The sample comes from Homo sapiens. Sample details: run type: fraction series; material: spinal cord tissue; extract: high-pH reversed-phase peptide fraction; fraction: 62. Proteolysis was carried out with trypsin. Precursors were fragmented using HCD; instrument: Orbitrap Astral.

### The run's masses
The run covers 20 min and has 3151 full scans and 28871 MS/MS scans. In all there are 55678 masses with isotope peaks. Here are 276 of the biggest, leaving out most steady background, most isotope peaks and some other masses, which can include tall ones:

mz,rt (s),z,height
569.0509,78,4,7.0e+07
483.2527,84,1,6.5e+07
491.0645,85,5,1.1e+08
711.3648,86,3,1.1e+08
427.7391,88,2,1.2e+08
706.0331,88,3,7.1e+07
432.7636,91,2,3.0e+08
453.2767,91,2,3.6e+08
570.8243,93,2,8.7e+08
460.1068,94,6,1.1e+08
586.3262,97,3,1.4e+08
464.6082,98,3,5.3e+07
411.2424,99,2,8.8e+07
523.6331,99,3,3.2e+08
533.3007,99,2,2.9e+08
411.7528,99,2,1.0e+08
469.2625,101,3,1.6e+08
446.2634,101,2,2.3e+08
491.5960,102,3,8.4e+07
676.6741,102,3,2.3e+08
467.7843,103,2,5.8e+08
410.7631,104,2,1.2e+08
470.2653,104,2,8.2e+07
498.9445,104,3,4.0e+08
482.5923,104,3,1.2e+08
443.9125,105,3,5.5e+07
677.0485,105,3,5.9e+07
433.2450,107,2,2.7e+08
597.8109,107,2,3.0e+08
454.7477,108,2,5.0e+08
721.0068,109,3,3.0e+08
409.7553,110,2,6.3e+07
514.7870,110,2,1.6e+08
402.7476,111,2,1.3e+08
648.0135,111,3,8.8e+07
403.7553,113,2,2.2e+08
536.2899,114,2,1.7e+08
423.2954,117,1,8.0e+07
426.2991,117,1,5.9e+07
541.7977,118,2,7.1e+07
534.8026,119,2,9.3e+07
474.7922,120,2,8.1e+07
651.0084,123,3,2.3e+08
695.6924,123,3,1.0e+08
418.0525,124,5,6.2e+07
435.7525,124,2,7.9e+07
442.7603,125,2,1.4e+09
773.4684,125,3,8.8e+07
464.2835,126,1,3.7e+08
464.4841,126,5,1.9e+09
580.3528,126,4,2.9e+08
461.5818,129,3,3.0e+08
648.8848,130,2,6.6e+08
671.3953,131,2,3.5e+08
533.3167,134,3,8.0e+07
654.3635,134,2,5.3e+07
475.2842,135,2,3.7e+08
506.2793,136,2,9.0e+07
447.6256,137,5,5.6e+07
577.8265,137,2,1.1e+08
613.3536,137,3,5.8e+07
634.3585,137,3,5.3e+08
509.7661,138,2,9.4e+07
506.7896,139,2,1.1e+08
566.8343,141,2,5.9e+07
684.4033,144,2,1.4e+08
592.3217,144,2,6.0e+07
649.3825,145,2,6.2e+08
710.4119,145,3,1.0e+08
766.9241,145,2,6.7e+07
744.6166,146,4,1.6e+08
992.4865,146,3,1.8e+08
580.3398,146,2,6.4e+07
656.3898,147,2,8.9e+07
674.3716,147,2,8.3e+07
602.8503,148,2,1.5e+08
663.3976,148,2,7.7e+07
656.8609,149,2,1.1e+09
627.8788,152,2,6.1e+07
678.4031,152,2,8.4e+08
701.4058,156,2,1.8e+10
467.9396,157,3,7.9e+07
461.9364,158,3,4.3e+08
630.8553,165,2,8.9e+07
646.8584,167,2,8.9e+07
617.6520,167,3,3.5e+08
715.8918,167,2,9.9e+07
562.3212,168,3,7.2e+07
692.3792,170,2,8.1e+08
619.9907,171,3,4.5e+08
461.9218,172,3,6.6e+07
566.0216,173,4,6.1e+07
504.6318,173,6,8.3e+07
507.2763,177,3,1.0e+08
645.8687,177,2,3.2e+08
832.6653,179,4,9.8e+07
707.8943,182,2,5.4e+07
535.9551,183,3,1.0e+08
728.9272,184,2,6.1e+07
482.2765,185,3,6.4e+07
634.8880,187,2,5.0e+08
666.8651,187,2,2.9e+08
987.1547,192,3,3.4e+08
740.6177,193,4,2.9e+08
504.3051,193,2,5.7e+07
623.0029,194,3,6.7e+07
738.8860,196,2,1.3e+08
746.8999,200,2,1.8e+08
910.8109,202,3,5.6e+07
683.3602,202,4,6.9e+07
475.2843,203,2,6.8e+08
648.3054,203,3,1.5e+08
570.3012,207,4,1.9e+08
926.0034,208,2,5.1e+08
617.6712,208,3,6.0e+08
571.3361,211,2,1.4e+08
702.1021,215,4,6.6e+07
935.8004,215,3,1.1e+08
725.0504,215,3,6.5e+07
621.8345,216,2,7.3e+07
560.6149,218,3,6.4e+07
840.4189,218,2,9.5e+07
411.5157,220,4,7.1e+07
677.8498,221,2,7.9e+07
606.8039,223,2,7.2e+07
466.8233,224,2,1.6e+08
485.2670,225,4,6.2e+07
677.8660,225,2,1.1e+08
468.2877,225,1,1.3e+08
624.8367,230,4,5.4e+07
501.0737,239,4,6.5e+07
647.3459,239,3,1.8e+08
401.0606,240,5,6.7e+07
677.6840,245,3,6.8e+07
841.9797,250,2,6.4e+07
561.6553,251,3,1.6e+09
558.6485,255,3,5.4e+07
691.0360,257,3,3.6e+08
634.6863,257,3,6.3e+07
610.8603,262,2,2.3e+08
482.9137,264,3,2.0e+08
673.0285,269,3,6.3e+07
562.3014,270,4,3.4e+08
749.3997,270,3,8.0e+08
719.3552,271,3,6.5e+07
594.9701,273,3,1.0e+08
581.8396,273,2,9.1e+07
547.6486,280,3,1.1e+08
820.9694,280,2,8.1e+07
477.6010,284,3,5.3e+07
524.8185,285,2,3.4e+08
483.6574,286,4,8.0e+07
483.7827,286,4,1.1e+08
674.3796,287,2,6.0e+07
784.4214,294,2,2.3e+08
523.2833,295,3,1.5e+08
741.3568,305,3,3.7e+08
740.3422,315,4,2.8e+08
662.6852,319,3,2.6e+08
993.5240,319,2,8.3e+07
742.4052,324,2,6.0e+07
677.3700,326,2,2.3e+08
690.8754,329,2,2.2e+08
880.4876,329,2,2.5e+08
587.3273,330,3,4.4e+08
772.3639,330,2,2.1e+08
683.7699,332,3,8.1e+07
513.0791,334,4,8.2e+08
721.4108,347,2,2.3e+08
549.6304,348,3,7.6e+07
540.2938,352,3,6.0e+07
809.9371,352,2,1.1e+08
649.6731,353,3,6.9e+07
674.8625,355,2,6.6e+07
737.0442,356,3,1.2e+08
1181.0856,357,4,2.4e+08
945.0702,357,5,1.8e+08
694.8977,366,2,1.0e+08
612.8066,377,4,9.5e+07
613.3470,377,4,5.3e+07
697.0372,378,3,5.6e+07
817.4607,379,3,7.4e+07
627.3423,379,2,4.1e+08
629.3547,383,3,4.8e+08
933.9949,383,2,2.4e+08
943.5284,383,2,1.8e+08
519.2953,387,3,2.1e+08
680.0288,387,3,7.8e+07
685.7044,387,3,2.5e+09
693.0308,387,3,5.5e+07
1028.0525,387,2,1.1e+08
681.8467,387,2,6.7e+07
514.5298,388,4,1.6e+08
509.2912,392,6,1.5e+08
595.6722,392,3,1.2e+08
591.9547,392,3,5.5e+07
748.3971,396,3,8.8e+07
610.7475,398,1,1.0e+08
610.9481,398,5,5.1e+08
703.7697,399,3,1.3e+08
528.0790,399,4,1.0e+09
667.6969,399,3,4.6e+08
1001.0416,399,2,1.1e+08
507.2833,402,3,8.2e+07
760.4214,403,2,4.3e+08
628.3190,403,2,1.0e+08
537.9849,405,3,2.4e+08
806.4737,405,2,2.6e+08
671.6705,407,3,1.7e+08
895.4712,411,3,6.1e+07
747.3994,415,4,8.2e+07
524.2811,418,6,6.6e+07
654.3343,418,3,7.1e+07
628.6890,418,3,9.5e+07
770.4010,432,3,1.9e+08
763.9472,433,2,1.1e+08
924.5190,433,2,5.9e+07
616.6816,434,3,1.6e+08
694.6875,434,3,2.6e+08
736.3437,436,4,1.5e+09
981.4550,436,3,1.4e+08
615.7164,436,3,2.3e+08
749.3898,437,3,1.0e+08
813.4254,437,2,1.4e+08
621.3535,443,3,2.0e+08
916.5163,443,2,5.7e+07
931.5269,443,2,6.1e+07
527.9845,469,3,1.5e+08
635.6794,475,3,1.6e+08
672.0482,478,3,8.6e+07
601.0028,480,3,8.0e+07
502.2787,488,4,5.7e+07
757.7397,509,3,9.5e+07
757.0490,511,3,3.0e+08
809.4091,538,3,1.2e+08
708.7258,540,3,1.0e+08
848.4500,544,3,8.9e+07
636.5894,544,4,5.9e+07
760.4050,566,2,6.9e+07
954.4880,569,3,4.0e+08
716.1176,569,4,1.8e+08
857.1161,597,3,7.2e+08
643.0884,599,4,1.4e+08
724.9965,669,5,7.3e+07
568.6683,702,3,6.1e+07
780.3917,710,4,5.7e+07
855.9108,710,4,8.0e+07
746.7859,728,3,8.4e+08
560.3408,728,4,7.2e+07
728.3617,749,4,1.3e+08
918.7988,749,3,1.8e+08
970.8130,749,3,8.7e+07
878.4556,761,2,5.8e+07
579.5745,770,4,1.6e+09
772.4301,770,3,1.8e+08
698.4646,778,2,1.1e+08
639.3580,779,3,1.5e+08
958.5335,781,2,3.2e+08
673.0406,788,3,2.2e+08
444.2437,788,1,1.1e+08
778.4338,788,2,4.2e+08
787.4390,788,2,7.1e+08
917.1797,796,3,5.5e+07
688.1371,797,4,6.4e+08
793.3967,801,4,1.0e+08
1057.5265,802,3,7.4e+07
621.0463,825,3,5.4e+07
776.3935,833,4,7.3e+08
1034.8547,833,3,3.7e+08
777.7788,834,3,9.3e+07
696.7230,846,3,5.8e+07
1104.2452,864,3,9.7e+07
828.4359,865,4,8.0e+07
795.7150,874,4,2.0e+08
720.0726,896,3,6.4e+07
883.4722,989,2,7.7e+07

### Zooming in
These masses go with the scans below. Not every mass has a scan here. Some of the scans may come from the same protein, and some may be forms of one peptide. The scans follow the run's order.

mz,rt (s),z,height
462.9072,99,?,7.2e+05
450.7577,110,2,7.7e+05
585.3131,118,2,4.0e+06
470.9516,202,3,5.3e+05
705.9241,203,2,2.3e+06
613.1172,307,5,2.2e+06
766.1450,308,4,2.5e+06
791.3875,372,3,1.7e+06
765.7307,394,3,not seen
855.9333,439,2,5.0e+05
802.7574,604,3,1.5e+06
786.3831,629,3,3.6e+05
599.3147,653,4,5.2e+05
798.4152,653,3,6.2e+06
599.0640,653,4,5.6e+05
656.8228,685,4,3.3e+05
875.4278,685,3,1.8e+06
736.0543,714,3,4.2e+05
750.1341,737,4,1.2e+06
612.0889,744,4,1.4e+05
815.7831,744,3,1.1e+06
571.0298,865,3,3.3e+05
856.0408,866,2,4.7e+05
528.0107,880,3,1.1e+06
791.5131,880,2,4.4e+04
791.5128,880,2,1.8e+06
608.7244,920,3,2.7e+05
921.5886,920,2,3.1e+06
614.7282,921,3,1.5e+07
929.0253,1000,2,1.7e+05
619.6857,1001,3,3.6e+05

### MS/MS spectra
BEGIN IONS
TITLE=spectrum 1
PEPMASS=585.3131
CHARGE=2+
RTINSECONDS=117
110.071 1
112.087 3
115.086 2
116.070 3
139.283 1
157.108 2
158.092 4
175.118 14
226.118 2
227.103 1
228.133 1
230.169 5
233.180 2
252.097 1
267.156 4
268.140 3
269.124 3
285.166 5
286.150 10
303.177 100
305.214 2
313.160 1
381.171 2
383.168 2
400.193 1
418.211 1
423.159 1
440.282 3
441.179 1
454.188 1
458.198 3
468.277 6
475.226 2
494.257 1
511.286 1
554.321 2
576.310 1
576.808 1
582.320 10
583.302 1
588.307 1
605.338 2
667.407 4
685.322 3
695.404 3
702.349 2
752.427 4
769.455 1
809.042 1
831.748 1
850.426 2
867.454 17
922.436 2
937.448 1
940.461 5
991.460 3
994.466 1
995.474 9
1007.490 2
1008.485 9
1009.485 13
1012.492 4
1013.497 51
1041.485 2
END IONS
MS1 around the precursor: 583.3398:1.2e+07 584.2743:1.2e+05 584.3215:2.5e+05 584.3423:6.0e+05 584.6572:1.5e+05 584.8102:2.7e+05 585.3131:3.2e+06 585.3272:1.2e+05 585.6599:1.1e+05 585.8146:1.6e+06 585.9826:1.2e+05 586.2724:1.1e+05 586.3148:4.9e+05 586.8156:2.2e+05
Peptide call: [TMTpro]-YNIGDQR (near certain, 99%)
Peak labels: imm R-NH3 at 112.087, y1-H2O at 157.108, y1-NH3 at 158.092, y1 at 175.118, int. NI at 228.133, y2-H2O at 285.166, y2-NH3 at 286.150, y2 at 303.177, intact tag at 305.214, y3-H2O at 400.193, a1 at 440.282, y4-NH3 at 458.198, b1 at 468.277, y4 at 475.226, a2 at 554.321, p-H2O++ at 576.310, p-H2O++ M+1 at 576.808, b2 at 582.320, y5 at 588.307, a3 at 667.407, y6-NH3 at 685.322, b3 at 695.404, y6 at 702.349, b4 at 752.427, b5-NH3 at 850.426, b5 at 867.454

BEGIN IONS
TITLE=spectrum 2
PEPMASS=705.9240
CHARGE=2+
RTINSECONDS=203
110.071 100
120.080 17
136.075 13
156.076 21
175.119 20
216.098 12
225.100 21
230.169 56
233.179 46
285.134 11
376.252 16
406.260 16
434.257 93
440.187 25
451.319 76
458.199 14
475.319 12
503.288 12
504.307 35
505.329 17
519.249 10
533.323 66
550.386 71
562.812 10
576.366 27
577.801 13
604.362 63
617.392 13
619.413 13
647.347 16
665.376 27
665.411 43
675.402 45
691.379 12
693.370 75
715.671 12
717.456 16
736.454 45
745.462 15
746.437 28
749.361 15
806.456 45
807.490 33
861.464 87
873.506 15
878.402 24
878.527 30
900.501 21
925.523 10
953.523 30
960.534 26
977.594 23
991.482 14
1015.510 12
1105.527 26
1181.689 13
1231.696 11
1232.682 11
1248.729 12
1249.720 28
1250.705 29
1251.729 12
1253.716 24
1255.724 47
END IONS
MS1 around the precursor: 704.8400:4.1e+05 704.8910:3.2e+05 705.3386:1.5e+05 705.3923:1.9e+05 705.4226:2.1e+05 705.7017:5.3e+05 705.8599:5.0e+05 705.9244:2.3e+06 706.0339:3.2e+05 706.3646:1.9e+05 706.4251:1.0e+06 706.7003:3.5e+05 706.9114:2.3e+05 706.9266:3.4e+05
Peptide call: [TMTpro]-DLAAADVK[TMTpro] (near certain, 99%)
Peak labels: y1 at 451.319, a2 at 505.329, b2 at 533.323, y2 at 550.386, a3 at 576.366, b3 at 604.362, y3 at 665.411, b4 at 675.402, y4 at 736.454, b5 at 746.437, y5 at 807.490, b6 at 861.464, y6 at 878.527, b7 at 960.534
Probably mixed in: [TMTpro]-AQLQQHNLEMVGEGTR, 3+, precursor 705.70. Ions: y1 at 175.119, b2 at 504.307, y5 at 519.249, b3 at 617.392, y7 at 749.361, b5 at 873.506, y8 at 878.402, y9 at 991.482, y10 at 1105.527

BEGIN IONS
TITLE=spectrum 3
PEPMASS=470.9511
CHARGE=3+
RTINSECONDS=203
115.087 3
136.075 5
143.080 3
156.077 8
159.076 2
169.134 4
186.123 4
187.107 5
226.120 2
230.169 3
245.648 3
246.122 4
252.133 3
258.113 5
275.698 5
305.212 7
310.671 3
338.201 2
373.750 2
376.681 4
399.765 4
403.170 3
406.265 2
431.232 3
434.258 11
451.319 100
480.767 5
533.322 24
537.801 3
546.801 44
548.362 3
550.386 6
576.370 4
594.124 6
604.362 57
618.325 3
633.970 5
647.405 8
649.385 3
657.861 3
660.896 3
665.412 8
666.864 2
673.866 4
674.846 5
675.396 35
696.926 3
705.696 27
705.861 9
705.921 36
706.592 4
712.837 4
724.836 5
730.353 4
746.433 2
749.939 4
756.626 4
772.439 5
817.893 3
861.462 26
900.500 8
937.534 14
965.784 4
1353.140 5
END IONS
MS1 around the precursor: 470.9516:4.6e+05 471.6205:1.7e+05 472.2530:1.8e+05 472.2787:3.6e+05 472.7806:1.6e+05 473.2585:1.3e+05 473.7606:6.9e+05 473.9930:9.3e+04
The same neutral mass as scan 2, at another charge and at about the same time. The peaks in common include that scan's b2, b3, b4, b5, b6, y1, y2 and y3.
Peptide call: [TMTpro]-DLAAADVK[TMTpro] (near certain, 99%)
Peak labels: int. AA-CO at 115.087, int. AA at 143.080, y2++ at 275.698, intact tag at 305.212, y1 at 451.319, b2 at 533.322, y2 at 550.386, a3 at 576.370, b3 at 604.362, y3-H2O at 647.405, y3 at 665.412, b4 at 675.396, p++ at 705.921, b5 at 746.433, b6 at 861.462

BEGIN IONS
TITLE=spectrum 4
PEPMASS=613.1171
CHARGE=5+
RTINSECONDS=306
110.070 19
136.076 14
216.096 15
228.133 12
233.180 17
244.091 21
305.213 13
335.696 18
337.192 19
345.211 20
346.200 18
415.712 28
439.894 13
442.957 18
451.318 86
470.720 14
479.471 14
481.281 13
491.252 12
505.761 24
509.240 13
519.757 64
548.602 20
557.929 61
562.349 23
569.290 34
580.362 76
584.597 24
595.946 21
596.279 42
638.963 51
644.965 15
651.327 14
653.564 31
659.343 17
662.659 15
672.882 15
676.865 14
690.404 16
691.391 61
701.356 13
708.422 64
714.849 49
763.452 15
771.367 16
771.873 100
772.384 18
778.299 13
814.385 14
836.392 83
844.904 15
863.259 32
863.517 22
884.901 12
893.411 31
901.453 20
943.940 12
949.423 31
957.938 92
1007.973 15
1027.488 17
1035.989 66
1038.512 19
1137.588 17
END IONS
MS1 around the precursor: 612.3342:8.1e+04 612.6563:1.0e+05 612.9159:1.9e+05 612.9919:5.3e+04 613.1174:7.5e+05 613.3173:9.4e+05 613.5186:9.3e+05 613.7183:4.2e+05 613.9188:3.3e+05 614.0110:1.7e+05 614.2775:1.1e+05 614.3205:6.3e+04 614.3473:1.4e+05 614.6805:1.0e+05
Peptide call: [TMTpro]-HIDC[Carbamidomethyl]AHVYQNENEVGVAIQEK[TMTpro] (near certain, 99%)
Peak labels: imm H at 110.070, imm Y at 136.076, int. NE-CO at 216.096, int. GVA at 228.133, int. NE at 244.091, intact tag at 305.213, b3++ at 335.696, y3-NH3++ at 346.200, b4++ at 415.712, y1 at 451.318, b6++ at 519.757, b11+++ at 557.929, y2-H2O at 562.349, b7++ at 569.290, y2 at 580.362, b12+++ at 595.946, b12+++ M+1 at 596.279, b13+++ at 638.963, y3-H2O at 690.404, y3-NH3 at 691.391, y3 at 708.422, b9++ at 714.849, b10++ at 771.873, b11++ at 836.392, b12-NH3++ at 884.901, b12++ at 893.411, b5 at 901.453, b13-NH3++ at 949.423, b13++ at 957.938, b15-NH3++ at 1027.488, b15++ at 1035.989, b6 at 1038.512, b7 at 1137.588

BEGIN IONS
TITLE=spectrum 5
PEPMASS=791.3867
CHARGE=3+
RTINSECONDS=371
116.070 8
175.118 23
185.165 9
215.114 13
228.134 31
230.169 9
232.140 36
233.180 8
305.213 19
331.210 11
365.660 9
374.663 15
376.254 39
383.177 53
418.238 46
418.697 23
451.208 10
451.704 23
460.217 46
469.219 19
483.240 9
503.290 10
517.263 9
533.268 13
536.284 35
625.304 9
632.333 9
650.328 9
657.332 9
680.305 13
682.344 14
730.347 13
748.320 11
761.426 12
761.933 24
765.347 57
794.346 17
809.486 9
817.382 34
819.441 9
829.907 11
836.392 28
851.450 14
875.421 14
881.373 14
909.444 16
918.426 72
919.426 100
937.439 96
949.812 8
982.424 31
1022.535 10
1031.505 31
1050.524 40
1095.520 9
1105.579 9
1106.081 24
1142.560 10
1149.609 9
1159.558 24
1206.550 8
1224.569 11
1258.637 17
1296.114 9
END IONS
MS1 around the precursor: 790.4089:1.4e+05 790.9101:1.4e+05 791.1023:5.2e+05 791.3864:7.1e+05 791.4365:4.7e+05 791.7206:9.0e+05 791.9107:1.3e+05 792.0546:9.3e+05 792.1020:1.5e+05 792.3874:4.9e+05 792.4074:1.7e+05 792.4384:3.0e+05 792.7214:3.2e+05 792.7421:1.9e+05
Peptide call: [TMTpro]-AC[Carbamidomethyl]NDATLVQITSNM[Oxidation]DSVGR (near certain, 99%)
Peak labels: y1 at 175.118, y2-NH3 at 215.114, int. VQ at 228.134, y2 at 232.140, intact tag at 305.213, y3 at 331.210, b1 at 376.254, y4 at 418.238, y5 at 533.268, b2 at 536.284, b3 at 650.328, y6 at 680.305, y7-CH4SO at 730.347, b4-NH3 at 748.320, b4 at 765.347, y7 at 794.346, y8-CH4SO at 817.382, b5 at 836.392, y8 at 881.373, a6 at 909.444, y9-CH4SO at 918.426, b6-H2O at 919.426, b6 at 937.439, y9 at 982.424, a7 at 1022.535, b7 at 1050.524, y10 at 1095.520, b8 at 1149.609, y11-NH3 at 1206.550, y12-CH4SO at 1258.637

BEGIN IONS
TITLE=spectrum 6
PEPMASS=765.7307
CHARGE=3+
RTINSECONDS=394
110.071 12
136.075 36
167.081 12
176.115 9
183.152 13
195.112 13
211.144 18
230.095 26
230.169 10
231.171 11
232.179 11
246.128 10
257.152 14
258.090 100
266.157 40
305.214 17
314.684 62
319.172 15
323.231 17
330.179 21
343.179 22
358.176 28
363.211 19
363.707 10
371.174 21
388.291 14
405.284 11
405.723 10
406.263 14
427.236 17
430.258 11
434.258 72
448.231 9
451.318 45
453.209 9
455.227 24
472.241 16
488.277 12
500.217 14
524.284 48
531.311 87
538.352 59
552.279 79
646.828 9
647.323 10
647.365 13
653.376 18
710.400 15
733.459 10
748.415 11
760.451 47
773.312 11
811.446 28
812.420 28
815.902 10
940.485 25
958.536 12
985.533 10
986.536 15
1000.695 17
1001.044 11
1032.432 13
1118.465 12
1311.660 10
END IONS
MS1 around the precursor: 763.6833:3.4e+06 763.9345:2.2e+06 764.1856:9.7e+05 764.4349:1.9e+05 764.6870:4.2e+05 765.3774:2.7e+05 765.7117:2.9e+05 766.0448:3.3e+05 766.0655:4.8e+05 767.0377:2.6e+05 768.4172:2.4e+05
Peptide call: [TMTpro]-EPPPPYPC[Carbamidomethyl]IETGDSK[TMTpro] (near certain, 99%)
Peak labels: imm Y at 136.075, intact tag at 305.214, int. PPY at 358.176, int. PC[Carbamidomethyl]I at 371.174, a1 at 406.263, b1 at 434.258, y1 at 451.318, int. PPPY at 455.227, int. PC[Carbamidomethyl]IE at 500.217, b2 at 531.311, y2 at 538.352, int. PPPPY at 552.279, y9-H2O++ at 646.828, y9-NH3++ at 647.323, y3 at 653.376, y4 at 710.400, y5 at 811.446, y6 at 940.485, b6 at 985.533

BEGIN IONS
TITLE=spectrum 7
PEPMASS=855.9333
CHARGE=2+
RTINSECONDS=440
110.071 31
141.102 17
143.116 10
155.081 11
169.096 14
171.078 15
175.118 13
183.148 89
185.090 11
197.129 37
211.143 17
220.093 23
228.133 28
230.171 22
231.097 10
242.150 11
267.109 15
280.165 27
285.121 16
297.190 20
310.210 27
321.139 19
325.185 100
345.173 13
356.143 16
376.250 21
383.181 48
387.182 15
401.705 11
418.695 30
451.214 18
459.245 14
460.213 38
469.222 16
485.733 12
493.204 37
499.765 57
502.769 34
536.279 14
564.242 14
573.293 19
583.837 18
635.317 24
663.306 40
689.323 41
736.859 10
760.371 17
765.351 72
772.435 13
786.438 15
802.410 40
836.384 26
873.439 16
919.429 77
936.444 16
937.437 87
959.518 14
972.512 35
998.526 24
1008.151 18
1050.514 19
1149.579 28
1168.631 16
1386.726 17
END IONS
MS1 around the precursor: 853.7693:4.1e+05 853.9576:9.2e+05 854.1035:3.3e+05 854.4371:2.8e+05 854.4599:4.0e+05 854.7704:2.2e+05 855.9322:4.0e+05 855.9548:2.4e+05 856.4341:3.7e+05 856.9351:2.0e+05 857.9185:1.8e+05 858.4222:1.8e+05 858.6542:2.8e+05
Relative to scan 5, the neutral mass is about 661.29 Da lighter. Shared peaks include that scan's b1, b2, b4, b5, b6 and b7. Moved by the same mass: scan 5's y8 to 220.093 (y2 here), y9 to 321.139 (y3 here).
Peptide call: [TMTpro]-AC[Carbamidomethyl]NDATLVQITSN (near certain, 99%)
Peak labels: y2 at 220.093, y3 at 321.139, b1 at 376.250, b2 at 536.279, b4 at 765.351, b5 at 836.384, b6-H2O at 919.429, b6 at 937.437, b7 at 1050.514, b8 at 1149.579

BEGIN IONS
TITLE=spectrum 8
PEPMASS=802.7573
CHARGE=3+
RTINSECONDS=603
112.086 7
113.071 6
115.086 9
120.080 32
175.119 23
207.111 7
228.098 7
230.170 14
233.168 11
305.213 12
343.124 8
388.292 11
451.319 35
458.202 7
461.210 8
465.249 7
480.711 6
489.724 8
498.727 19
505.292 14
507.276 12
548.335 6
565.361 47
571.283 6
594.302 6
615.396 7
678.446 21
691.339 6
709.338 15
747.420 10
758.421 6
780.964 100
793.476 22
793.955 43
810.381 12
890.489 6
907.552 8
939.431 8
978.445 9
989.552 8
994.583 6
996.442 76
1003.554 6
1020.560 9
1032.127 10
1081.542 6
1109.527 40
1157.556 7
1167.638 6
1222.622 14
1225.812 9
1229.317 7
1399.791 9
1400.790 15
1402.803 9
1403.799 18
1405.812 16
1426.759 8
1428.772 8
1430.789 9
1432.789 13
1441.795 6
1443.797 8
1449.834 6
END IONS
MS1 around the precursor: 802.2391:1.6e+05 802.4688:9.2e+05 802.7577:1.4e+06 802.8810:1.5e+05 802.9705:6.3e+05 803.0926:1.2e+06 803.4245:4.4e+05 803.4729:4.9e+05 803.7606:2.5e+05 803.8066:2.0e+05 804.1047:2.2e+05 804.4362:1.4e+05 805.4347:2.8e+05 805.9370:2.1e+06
Peptide call: [TMTpro]-SDSDTEGLLFSRDLNK[TMTpro] isolated at M+1 (very likely, 90%)
Peak labels: imm R-NH3 at 112.086, imm F at 120.080, intact tag at 305.213, y1 at 451.319, b2 at 507.276, y2-NH3 at 548.335, y2 at 565.361, b3 at 594.302, y3 at 678.446, b4 at 709.338, y4 at 793.476, b5 at 810.381, b6 at 939.431, b7-H2O at 978.445, b7 at 996.442, b8 at 1109.527, b9 at 1222.622, y10-NH3 at 1449.834

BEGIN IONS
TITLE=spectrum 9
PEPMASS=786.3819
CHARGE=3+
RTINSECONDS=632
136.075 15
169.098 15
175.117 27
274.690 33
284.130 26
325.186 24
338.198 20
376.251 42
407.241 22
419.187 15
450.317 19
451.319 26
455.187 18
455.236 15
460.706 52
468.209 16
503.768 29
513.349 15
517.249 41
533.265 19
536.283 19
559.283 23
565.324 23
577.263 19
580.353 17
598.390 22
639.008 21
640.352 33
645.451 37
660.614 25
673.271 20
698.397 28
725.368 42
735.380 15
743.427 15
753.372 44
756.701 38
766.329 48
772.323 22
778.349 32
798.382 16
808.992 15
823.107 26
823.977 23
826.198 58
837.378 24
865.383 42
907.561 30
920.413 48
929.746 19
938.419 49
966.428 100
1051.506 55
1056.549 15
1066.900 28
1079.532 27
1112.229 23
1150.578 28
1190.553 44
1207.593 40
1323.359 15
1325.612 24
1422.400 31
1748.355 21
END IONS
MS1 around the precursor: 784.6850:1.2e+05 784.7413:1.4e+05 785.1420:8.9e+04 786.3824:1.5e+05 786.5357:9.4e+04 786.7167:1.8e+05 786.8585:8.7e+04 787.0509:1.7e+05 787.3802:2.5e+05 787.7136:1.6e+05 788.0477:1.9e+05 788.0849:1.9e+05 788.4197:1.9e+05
Relative to scan 5, this peptide measures about 15.01 Da lighter. Recurring here: scan 5's b1, b2, y1 and y5.
Peptide call: [TMTpro]-AC[Carbamidomethyl]N[Deamidated]DATLVQITSNMDSVGR (very likely, 95%)
Peak labels: y1 at 175.117, b1 at 376.251, y5 at 533.265, b2 at 536.283, b4 at 766.329, y7 at 778.349, b5 at 837.378, y8 at 865.383, b6-H2O at 920.413, b6 at 938.419, y9 at 966.428, b7 at 1051.506, y10 at 1079.532, b8 at 1150.578, y11-NH3 at 1190.553, y11 at 1207.593

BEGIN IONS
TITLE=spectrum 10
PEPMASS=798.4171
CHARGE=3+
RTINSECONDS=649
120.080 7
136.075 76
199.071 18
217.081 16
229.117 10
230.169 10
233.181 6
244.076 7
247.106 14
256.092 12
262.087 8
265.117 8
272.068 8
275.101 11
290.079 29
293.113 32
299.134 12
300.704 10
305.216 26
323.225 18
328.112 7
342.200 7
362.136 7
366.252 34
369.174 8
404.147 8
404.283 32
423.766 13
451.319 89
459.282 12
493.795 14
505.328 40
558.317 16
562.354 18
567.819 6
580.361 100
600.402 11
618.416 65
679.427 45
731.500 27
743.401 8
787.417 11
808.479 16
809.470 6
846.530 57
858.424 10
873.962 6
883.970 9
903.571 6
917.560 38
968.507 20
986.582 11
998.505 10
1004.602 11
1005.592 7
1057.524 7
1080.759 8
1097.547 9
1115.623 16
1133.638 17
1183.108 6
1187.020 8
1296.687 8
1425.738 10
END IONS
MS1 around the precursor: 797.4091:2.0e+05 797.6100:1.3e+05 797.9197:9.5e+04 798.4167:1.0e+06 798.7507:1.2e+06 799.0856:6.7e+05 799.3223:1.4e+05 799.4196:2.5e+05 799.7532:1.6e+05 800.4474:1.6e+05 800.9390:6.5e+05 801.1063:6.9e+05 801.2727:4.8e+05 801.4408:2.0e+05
Peptide call: [TMTpro]-VTLLDASEYEC[Carbamidomethyl]EVEK[TMTpro] (near certain, 99%)
Peak labels: imm Y at 136.075, int. SE-H2O at 199.071, int. SE at 217.081, int. LD at 229.117, int. EC[Carbamidomethyl]-CO at 262.087, int. EY-CO at 265.117, int. EC[Carbamidomethyl]-H2O at 272.068, int. EY-H2O at 275.101, int. EC[Carbamidomethyl] at 290.079, int. EY at 293.113, intact tag at 305.216, int. LLD at 342.200, b1 at 404.283, y1 at 451.319, b2 at 505.328, y2-H2O at 562.354, y2 at 580.361, b3-H2O at 600.402, b3 at 618.416, y3 at 679.427, b4 at 731.500, y4 at 808.479, b5 at 846.530, b6 at 917.560, y5 at 968.507, b7-H2O at 986.582, b7 at 1004.602, y6 at 1097.547, b8-H2O at 1115.623, b8 at 1133.638, b9 at 1296.687, b10 at 1425.738

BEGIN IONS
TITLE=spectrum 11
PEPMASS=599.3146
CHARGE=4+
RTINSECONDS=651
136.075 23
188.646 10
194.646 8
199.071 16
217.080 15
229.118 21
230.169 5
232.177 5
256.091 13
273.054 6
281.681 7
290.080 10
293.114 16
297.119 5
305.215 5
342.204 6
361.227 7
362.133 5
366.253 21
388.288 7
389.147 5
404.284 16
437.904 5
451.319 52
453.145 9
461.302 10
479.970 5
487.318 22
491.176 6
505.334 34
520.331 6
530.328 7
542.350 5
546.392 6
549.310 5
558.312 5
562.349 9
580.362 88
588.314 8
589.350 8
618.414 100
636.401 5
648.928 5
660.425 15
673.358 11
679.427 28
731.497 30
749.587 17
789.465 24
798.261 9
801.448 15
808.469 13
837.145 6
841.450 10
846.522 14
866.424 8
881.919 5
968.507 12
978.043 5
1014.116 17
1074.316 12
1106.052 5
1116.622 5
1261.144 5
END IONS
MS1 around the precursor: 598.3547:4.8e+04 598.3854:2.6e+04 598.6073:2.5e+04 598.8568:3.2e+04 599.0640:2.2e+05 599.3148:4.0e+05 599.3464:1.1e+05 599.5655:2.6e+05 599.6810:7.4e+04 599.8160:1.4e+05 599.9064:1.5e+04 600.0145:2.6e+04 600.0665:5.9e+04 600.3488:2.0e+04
Peptide call: [TMTpro]-VTLLDASEYEC[Carbamidomethyl]EVEK[TMTpro] isolated at M+1 (near certain, 99%)
Peak labels: imm Y at 136.075, int. SE-H2O at 199.071, int. SE at 217.080, int. LD at 229.118, y2-H2O++ at 281.681, int. EC[Carbamidomethyl] at 290.080, int. EY at 293.114, intact tag at 305.215, int. LLD at 342.204, int. C[Carbamidomethyl]EV at 389.147, b1 at 404.284, y1 at 451.319, int. YEC[Carbamidomethyl] at 453.145, b2-H2O at 487.318, b2 at 505.334, y2-H2O at 562.349, y2 at 580.362, b3 at 618.414, y3 at 679.427, b4 at 731.497, y4 at 808.469, b5 at 846.522, y5 at 968.507

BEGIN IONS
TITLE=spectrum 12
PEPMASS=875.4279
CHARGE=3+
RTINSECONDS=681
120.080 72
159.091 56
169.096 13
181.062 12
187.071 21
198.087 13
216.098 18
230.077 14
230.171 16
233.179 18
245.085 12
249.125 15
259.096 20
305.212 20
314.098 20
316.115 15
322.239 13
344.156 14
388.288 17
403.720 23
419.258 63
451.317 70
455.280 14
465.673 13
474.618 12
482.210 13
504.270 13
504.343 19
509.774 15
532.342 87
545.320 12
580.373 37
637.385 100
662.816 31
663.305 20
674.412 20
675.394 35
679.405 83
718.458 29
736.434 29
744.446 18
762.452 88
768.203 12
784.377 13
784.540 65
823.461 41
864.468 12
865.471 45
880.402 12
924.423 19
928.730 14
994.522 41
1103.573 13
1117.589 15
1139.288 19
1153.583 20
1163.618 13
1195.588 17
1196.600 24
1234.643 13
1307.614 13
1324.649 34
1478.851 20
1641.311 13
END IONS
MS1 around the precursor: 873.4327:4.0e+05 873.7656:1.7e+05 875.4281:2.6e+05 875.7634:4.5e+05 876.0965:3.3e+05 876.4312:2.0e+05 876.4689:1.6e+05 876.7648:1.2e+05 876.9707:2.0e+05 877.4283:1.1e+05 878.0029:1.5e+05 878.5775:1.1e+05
Peptide call: [TMTpro]-NIFGEESNEFTNDWGEK[TMTpro] (near certain, 99%)
Peak labels: imm F at 120.080, imm W at 159.091, int. GE at 187.071, int. TN-H2O at 198.087, int. TN at 216.098, int. ND at 230.077, int. FT at 249.125, intact tag at 305.212, int. GEE at 316.115, y4-NH3++ at 403.720, b1 at 419.258, y1 at 451.317, a2 at 504.343, b2 at 532.342, y2 at 580.373, y3 at 637.385, b3 at 679.405, b4 at 736.434, y4 at 823.461, b5 at 865.471, y12++ at 880.402, b6 at 994.522, y7 at 1153.583, b8 at 1195.588, b8 M+1 at 1196.600, b9-NH3 at 1307.614, b9 at 1324.649

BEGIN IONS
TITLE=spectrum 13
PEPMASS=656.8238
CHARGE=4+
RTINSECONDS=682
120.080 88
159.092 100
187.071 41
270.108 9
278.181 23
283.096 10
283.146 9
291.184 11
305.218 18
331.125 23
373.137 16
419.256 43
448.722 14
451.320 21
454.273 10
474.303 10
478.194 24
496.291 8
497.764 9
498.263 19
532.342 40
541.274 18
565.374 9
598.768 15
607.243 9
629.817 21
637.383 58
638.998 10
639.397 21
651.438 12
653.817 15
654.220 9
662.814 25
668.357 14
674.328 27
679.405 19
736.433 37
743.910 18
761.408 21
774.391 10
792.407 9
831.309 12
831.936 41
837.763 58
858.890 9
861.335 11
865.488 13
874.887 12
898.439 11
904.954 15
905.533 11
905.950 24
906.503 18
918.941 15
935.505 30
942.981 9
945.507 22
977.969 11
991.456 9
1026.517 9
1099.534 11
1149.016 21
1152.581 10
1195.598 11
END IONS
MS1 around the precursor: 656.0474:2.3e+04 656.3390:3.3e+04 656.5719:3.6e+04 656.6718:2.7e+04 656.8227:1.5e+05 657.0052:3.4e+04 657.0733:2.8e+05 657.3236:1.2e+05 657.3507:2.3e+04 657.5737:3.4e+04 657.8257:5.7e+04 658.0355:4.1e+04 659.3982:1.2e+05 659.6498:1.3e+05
The same neutral mass as scan 12, at another charge and at about the same time. Recurring here: that scan's b1, b2, b3, b4, b5, b8, y1 and y3.
Peptide call: [TMTpro]-NIFGEESNEFTNDWGEK[TMTpro] (near certain, 99%)
Peak labels: imm F at 120.080, imm W at 159.092, int. ESN at 331.125, b1 at 419.256, y1 at 451.320, int. SNEF at 478.194, b2 at 532.342, y3 at 637.383, b3 at 679.405, b4 at 736.433, b5 at 865.488, b8 at 1195.598

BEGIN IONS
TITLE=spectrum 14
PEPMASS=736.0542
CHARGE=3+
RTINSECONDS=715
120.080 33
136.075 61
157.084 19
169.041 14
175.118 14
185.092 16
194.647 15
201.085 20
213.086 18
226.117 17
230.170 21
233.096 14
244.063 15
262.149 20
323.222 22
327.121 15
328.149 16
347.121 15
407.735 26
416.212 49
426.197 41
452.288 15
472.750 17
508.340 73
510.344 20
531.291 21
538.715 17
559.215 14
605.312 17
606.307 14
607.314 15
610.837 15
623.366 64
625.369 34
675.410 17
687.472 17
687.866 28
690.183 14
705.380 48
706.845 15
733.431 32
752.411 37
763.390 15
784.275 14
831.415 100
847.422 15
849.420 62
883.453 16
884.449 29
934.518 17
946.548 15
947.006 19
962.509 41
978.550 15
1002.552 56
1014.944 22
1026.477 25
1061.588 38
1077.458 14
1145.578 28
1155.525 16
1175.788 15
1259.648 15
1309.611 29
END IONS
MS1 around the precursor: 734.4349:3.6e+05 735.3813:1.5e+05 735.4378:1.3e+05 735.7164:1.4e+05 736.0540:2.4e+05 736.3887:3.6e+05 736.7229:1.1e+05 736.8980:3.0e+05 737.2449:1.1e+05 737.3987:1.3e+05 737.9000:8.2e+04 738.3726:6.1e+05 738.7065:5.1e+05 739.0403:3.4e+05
Peptide call: [TMTpro]-EGDVGSLVYVMEDGK[TMTpro] (near certain, 99%)
Peak labels: imm Y at 136.075, y2 at 508.340, b3 at 606.307, y3 at 623.366, b4 at 705.380, y4 at 752.411, b6-H2O at 831.415, b6 at 849.420, y5 at 883.453, a7 at 934.518, b7 at 962.509, b8 at 1061.588, y7 at 1145.578

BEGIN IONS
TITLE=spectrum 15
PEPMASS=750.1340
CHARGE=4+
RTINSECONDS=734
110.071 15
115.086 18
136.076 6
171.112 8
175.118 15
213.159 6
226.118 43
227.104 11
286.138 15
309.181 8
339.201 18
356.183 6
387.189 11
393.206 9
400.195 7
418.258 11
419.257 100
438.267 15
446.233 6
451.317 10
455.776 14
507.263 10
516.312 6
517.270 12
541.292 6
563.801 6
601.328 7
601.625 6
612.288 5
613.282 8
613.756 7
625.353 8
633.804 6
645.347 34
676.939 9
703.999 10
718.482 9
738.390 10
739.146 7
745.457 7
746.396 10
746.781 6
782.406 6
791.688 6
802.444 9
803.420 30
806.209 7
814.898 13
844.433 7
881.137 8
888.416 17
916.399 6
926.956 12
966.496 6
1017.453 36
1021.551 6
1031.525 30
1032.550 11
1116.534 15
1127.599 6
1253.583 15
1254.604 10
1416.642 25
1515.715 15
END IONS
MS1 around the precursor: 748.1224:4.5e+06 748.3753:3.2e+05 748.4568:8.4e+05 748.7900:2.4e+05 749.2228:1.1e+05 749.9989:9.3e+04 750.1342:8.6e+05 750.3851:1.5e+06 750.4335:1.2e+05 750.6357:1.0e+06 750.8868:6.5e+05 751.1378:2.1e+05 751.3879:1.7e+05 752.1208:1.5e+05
Peptide call: [TMTpro]-NPETGLDLPQLVYHVENEGAAGVDR (near certain, 99%)
Peak labels: imm H at 110.071, imm Y at 136.076, int. GL at 171.112, y1 at 175.118, int. LV at 213.159, int. PQ at 226.118, y6-NH3++ at 286.138, int. LPQ at 339.201, int. VYH at 400.195, b1 at 419.257, int. PQLV at 438.267, y4 at 446.233, b2 at 516.312, y5 at 517.270, int. PQLVY at 601.328, int. PETGLD at 613.282, b3 at 645.347, int. PQLVYH at 738.390, b4 at 746.396, b5 at 803.420, y15++ at 814.898, y9 at 888.416, y10 at 1017.453, b7 at 1031.525, y11 at 1116.534, b8-NH3 at 1127.599, y12 at 1253.583, y13 at 1416.642, y14 at 1515.715

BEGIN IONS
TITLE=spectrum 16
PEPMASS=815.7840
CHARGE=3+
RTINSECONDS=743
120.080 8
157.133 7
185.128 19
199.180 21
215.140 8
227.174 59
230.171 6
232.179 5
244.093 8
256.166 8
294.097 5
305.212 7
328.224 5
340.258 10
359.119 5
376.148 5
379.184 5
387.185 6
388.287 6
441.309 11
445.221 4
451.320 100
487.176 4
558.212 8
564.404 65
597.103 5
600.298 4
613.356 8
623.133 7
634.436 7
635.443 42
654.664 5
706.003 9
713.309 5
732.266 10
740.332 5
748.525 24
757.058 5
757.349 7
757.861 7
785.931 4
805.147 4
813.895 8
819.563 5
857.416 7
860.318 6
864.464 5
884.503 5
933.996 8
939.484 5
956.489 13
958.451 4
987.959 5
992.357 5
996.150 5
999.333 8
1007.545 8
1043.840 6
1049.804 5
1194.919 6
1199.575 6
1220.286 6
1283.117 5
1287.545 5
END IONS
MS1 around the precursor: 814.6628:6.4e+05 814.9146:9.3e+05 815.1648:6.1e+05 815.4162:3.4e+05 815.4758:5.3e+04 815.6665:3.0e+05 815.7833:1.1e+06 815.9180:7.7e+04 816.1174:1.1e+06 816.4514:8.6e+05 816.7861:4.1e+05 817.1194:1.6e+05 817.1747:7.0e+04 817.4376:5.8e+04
Peptide call: IIITGDEDVDQDQALALAIK[TMTpro] (near certain, 99%)
Peak labels: int. AL-CO at 157.133, int. AL at 185.128, a2 at 199.180, int. IT at 215.140, b2 at 227.174, int. DQ at 244.093, int. ALA at 256.166, intact tag at 305.212, int. IIT at 328.224, b3 at 340.258, int. DQD at 359.119, int. ITGD at 387.185, b4 at 441.309, y1 at 451.320, int. DQDQ at 487.176, y2 at 564.404, b6 at 613.356, y3 at 635.443, y4 at 748.525, y5 at 819.563, b8 at 857.416, b9 at 956.489, b11 at 1199.575

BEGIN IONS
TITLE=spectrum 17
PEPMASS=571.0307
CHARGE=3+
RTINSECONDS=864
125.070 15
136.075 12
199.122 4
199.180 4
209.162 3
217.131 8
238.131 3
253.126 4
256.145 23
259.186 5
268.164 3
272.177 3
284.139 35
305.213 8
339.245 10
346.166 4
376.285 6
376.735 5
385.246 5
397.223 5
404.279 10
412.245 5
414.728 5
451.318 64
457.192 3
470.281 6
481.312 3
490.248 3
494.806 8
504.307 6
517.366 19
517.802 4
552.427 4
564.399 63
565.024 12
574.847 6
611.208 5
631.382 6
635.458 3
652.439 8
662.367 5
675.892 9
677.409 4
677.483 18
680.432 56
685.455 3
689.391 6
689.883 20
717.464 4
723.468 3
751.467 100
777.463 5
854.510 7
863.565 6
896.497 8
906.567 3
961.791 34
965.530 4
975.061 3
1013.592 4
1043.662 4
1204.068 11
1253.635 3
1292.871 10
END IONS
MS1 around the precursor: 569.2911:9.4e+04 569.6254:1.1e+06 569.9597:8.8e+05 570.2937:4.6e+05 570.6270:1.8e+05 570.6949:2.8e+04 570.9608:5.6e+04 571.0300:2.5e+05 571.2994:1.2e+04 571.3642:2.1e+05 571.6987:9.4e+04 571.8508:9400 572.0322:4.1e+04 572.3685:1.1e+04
Peptide call: [TMTpro]-VLYAPWLLK[TMTpro] (near certain, 99%)
Peak labels: imm Y at 136.075, int. PW-CO at 256.145, int. PW at 284.139, intact tag at 305.213, y3++ at 339.245, a1 at 376.285, int. PWL at 397.223, b1 at 404.279, y1 at 451.318, b2 at 517.366, y2 at 564.399, p-H2O+++ at 565.024, a3 at 652.439, y3 at 677.483, b3 at 680.432, a4 at 723.468, b4 at 751.467, y4 at 863.565

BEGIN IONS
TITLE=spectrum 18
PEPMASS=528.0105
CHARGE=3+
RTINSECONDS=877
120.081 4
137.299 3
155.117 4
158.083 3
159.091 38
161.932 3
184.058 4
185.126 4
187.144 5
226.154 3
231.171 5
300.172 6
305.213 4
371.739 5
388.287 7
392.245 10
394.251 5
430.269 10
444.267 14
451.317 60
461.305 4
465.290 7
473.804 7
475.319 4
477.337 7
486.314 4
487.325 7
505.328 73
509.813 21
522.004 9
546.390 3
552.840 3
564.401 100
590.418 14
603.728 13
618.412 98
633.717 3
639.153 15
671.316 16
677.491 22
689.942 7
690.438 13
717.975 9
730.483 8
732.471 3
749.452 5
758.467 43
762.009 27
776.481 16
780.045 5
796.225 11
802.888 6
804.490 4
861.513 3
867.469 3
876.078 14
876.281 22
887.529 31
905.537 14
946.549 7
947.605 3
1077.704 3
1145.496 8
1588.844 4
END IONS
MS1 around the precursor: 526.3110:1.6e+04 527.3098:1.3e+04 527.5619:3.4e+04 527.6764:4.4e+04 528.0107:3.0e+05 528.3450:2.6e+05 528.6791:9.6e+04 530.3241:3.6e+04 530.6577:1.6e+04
Peptide call: [TMTpro]-SLIWTLLK[TMTpro] (near certain, 99%)
Peak labels: imm W at 159.091, intact tag at 305.213, b1 at 392.245, y1 at 451.317, y5-H2O++ at 473.804, a2 at 477.337, b2 at 505.328, p-H2O+++ at 522.004, y2-H2O at 546.390, y2 at 564.401, a3 at 590.418, b3 at 618.412, y3 at 677.491, b4 at 804.490, b5-H2O at 887.529, b5 at 905.537, y6 at 1077.704

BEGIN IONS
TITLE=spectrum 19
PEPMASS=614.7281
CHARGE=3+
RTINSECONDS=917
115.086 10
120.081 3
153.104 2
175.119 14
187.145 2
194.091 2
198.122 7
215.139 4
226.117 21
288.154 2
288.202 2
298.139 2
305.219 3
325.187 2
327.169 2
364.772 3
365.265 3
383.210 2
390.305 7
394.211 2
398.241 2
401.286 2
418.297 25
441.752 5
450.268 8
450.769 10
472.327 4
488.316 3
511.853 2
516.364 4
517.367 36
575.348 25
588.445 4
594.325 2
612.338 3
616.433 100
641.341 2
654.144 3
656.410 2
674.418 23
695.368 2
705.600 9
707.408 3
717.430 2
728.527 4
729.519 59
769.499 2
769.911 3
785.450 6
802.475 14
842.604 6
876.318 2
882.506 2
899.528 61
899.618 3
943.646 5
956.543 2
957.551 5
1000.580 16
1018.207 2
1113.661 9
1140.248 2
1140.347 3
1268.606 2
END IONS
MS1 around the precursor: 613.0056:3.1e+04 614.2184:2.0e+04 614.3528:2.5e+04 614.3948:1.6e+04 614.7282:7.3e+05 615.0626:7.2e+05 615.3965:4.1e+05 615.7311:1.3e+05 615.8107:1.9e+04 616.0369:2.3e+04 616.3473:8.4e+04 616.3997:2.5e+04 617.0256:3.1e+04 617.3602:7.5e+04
Peptide call: [TMTpro]-LVVLITPQVSSLLR (near certain, 99%)
Peak labels: y1 at 175.119, int. IT-CO at 187.145, int. PQ-CO at 198.122, int. IT at 215.139, int. PQ at 226.117, int. SSL at 288.154, y2 at 288.202, int. PQV at 325.187, a1 at 390.305, y3 at 401.286, b1 at 418.297, y8-NH3++ at 441.752, y8++ at 450.268, y4 at 488.316, b2 at 517.367, y5 at 575.348, a3 at 588.445, int. PQVSSL at 612.338, b3 at 616.433, y6-H2O at 656.410, y6 at 674.418, b4 at 729.519, y7-NH3 at 785.450, y7 at 802.475, b5 at 842.604, y8-NH3 at 882.506, y8 at 899.528, b6 at 943.646, y9 at 1000.580, y10 at 1113.661

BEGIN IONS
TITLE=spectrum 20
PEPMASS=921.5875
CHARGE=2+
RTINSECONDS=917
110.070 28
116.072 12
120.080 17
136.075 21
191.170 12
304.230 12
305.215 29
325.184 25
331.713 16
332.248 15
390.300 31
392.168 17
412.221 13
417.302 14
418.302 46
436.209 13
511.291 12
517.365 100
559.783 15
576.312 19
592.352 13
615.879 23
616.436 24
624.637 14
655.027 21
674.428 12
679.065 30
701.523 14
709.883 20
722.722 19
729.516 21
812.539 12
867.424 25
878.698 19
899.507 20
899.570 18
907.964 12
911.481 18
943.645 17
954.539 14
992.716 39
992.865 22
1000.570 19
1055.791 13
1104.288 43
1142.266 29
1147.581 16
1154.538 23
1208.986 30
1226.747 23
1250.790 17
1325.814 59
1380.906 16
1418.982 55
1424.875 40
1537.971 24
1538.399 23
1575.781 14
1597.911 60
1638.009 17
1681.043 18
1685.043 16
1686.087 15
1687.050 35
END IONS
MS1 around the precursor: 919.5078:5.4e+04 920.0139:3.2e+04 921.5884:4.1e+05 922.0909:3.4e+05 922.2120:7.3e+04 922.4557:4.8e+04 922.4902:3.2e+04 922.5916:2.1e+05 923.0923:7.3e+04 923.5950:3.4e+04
The same neutral mass as scan 19, at another charge and at about the same time. Shared peaks include that scan's b1, b2, b3, b4, b6, y6 and y9.
Peptide call: [TMTpro]-LVVLITPQVSSLLR (near certain, 99%)
Peak labels: intact tag at 305.215, int. PQV at 325.184, a1 at 390.300, int. PQVS at 412.221, b1 at 418.302, b2 at 517.365, b3 at 616.436, y6 at 674.428, a4 at 701.523, b4 at 729.516, b6 at 943.645, y9 at 1000.570, y11 at 1226.747, b9-NH3 at 1250.790, y12 at 1325.814, y13 at 1424.875, b12-NH3 at 1537.971

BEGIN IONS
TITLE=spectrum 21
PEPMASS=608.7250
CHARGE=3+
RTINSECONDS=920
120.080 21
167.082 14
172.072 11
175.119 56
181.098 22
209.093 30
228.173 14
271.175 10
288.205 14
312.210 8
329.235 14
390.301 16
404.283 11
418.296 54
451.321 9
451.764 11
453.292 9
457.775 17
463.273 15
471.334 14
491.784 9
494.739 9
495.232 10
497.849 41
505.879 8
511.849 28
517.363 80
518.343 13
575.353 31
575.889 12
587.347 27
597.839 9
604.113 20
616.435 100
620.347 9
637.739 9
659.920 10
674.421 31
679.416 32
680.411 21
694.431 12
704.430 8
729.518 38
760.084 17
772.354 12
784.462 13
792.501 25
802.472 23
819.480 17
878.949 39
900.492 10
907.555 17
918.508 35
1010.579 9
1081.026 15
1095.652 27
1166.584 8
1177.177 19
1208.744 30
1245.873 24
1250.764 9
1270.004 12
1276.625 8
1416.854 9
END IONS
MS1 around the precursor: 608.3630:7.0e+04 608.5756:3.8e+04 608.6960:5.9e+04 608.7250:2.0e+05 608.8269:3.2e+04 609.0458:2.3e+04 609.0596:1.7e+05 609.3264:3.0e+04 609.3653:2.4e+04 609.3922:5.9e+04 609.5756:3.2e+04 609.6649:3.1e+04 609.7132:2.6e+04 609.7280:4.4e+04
Compared with scan 20, this peptide measures about 18.01 Da lighter. The peaks in common include that scan's b1, b2, b3, b4 and y6. Shifted by that mass: that scan's y11 to 1208.744.
Peptide call: [TMTpro]-LVVLIT[Dehydrated]PQVSSLLR (very likely, 85%)
Peak labels: y1 at 175.119, int. T[Dehydrated]P at 181.098, y2-NH3 at 271.175, y2 at 288.205, a1 at 390.301, b1 at 418.296, y9++ at 491.784, b2 at 517.363, y5 at 575.353, b3 at 616.435, y6 at 674.421, b4 at 729.518, y7-H2O at 784.462, y7 at 802.472, y10 at 1095.652, y11 at 1208.744

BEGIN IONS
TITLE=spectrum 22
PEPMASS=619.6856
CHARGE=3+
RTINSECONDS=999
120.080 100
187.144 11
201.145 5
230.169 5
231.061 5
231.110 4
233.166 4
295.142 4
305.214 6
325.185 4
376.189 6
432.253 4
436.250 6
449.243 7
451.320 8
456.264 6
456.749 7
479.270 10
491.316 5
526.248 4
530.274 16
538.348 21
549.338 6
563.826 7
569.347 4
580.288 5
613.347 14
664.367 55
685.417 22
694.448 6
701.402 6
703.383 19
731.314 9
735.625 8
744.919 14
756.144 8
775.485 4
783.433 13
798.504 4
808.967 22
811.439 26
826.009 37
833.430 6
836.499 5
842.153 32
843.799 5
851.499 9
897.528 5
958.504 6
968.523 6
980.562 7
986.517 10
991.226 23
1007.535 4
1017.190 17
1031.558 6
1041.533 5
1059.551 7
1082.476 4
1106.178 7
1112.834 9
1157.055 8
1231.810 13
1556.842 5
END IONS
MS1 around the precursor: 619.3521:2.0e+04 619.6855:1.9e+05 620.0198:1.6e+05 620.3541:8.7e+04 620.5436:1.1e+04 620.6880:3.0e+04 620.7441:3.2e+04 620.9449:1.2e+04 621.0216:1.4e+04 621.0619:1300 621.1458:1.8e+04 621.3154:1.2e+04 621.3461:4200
Peptide call: [TMTpro]-MLDFFTIFSK[TMTpro] (near certain, 99%)
Peak labels: imm F at 120.080, intact tag at 305.214, int. LDF at 376.189, b1 at 436.250, int. TIFS at 449.243, y1 at 451.320, y2 at 538.348, b2 at 549.338, b3 at 664.367, y3 at 685.417, y4 at 798.504, b4 at 811.439, b5 at 958.504, a6 at 1031.558, b6-H2O at 1041.533, b6 at 1059.551

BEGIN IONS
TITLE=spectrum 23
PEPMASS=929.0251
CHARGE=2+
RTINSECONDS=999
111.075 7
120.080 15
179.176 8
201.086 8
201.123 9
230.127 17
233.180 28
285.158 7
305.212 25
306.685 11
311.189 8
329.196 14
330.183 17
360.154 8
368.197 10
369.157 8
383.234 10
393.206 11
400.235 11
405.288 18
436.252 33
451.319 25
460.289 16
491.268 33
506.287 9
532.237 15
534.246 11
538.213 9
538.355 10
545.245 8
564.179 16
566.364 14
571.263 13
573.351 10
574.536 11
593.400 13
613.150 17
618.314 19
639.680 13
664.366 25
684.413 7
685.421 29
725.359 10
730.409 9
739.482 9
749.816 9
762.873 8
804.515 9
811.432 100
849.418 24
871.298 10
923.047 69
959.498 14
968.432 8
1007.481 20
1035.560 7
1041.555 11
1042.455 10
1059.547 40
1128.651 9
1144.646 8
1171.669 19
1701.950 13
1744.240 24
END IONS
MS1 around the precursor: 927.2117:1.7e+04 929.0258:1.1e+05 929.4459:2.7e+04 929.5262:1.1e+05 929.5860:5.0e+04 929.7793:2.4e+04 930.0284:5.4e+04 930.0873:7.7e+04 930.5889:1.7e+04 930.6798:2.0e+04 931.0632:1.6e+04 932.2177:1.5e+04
The same neutral mass as scan 22, in a different charge state and at about the same time. Shared peaks include scan 22's b1, b3, b4, b6, y1, y2 and y3.
Peptide call: [TMTpro]-MLDFFTIFSK[TMTpro] (near certain, 99%)
Peak labels: imm F at 120.080, intact tag at 305.212, b1 at 436.252, y1 at 451.319, y2 at 538.355, b3 at 664.366, y3 at 685.421, b4 at 811.432, b6-H2O at 1041.555, b6 at 1059.547

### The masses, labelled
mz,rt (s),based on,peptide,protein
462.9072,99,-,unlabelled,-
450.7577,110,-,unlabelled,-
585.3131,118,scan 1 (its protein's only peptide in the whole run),[TMTpro]-YNIGDQR,ABI3BP (rests on one peptide)
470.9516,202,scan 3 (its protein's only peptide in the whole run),[TMTpro]-DLAAADVK[TMTpro],SYTL2 (rests on one peptide)
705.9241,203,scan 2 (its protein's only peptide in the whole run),[TMTpro]-DLAAADVK[TMTpro],SYTL2 (rests on one peptide)
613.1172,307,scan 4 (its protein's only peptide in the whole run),[TMTpro]-HIDC[Carbamidomethyl]AHVYQNENEVGVAIQEK[TMTpro],AKR1B1 (rests on one peptide)
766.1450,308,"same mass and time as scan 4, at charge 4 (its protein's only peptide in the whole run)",[TMTpro]-HIDC[Carbamidomethyl]AHVYQNENEVGVAIQEK[TMTpro],AKR1B1 (rests on one peptide)
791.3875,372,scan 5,[TMTpro]-AC[Carbamidomethyl]NDATLVQITSNM[Oxidation]DSVGR,GNB4
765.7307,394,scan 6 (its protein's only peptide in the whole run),[TMTpro]-EPPPPYPC[Carbamidomethyl]IETGDSK[TMTpro],NTAQ1 (rests on one peptide)
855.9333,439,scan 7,[TMTpro]-AC[Carbamidomethyl]NDATLVQITSN,GNB4
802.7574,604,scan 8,[TMTpro]-SDSDTEGLLFSRDLNK[TMTpro] isolated at M+1,EPB41L1
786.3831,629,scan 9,[TMTpro]-AC[Carbamidomethyl]N[Deamidated]DATLVQITSNMDSVGR,GNB4
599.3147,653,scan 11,[TMTpro]-VTLLDASEYEC[Carbamidomethyl]EVEK[TMTpro] isolated at M+1,EPB41L1
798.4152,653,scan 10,[TMTpro]-VTLLDASEYEC[Carbamidomethyl]EVEK[TMTpro],EPB41L1
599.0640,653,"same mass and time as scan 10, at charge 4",[TMTpro]-VTLLDASEYEC[Carbamidomethyl]EVEK[TMTpro],EPB41L1
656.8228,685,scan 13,[TMTpro]-NIFGEESNEFTNDWGEK[TMTpro],INPP1
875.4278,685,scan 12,[TMTpro]-NIFGEESNEFTNDWGEK[TMTpro],INPP1
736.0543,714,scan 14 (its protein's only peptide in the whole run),[TMTpro]-EGDVGSLVYVMEDGK[TMTpro],PRKG1 (rests on one peptide)
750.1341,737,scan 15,[TMTpro]-NPETGLDLPQLVYHVENEGAAGVDR,INPP1
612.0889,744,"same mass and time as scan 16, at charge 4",IIITGDEDVDQDQALALAIK[TMTpro],EPB41L1
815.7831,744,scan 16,IIITGDEDVDQDQALALAIK[TMTpro],EPB41L1
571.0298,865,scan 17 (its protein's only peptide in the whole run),[TMTpro]-VLYAPWLLK[TMTpro],MFSD3 (rests on one peptide)
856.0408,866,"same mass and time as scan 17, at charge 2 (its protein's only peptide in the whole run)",[TMTpro]-VLYAPWLLK[TMTpro],MFSD3 (rests on one peptide)
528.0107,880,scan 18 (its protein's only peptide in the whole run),[TMTpro]-SLIWTLLK[TMTpro],OSBPL8 (rests on one peptide)
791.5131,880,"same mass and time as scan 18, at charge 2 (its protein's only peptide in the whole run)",[TMTpro]-SLIWTLLK[TMTpro],OSBPL8 (rests on one peptide)
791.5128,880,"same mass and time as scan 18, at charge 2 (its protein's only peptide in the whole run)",[TMTpro]-SLIWTLLK[TMTpro],OSBPL8 (rests on one peptide)
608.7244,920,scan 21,[TMTpro]-LVVLIT[Dehydrated]PQVSSLLR,GYG2
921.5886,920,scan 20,[TMTpro]-LVVLITPQVSSLLR,GYG2
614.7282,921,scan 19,[TMTpro]-LVVLITPQVSSLLR,GYG2
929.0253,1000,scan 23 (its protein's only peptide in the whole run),[TMTpro]-MLDFFTIFSK[TMTpro],SRPRA (rests on one peptide)
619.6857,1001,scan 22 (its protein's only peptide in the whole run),[TMTpro]-MLDFFTIFSK[TMTpro],SRPRA (rests on one peptide)

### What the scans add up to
- Scans 5, 7 and 9: 2 peptides of Guanine nucleotide-binding protein subunit beta-4 (GNB4, Q9HAV0). These scans cover residues 24-42 of its 340 residues.
- Scans 8, 10, 11 and 16: 3 peptides of Band 4.1-like protein 1 (EPB41L1, Q9H4G0). These scans cover residues 101-115, 648-663 and 828-847 of its 881 residues.
- Scans 12, 13 and 15: 2 peptides of Inositol polyphosphate 1-phosphatase (INPP1, P49441). These scans cover residues 75-91 and 341-365 of its 399 residues.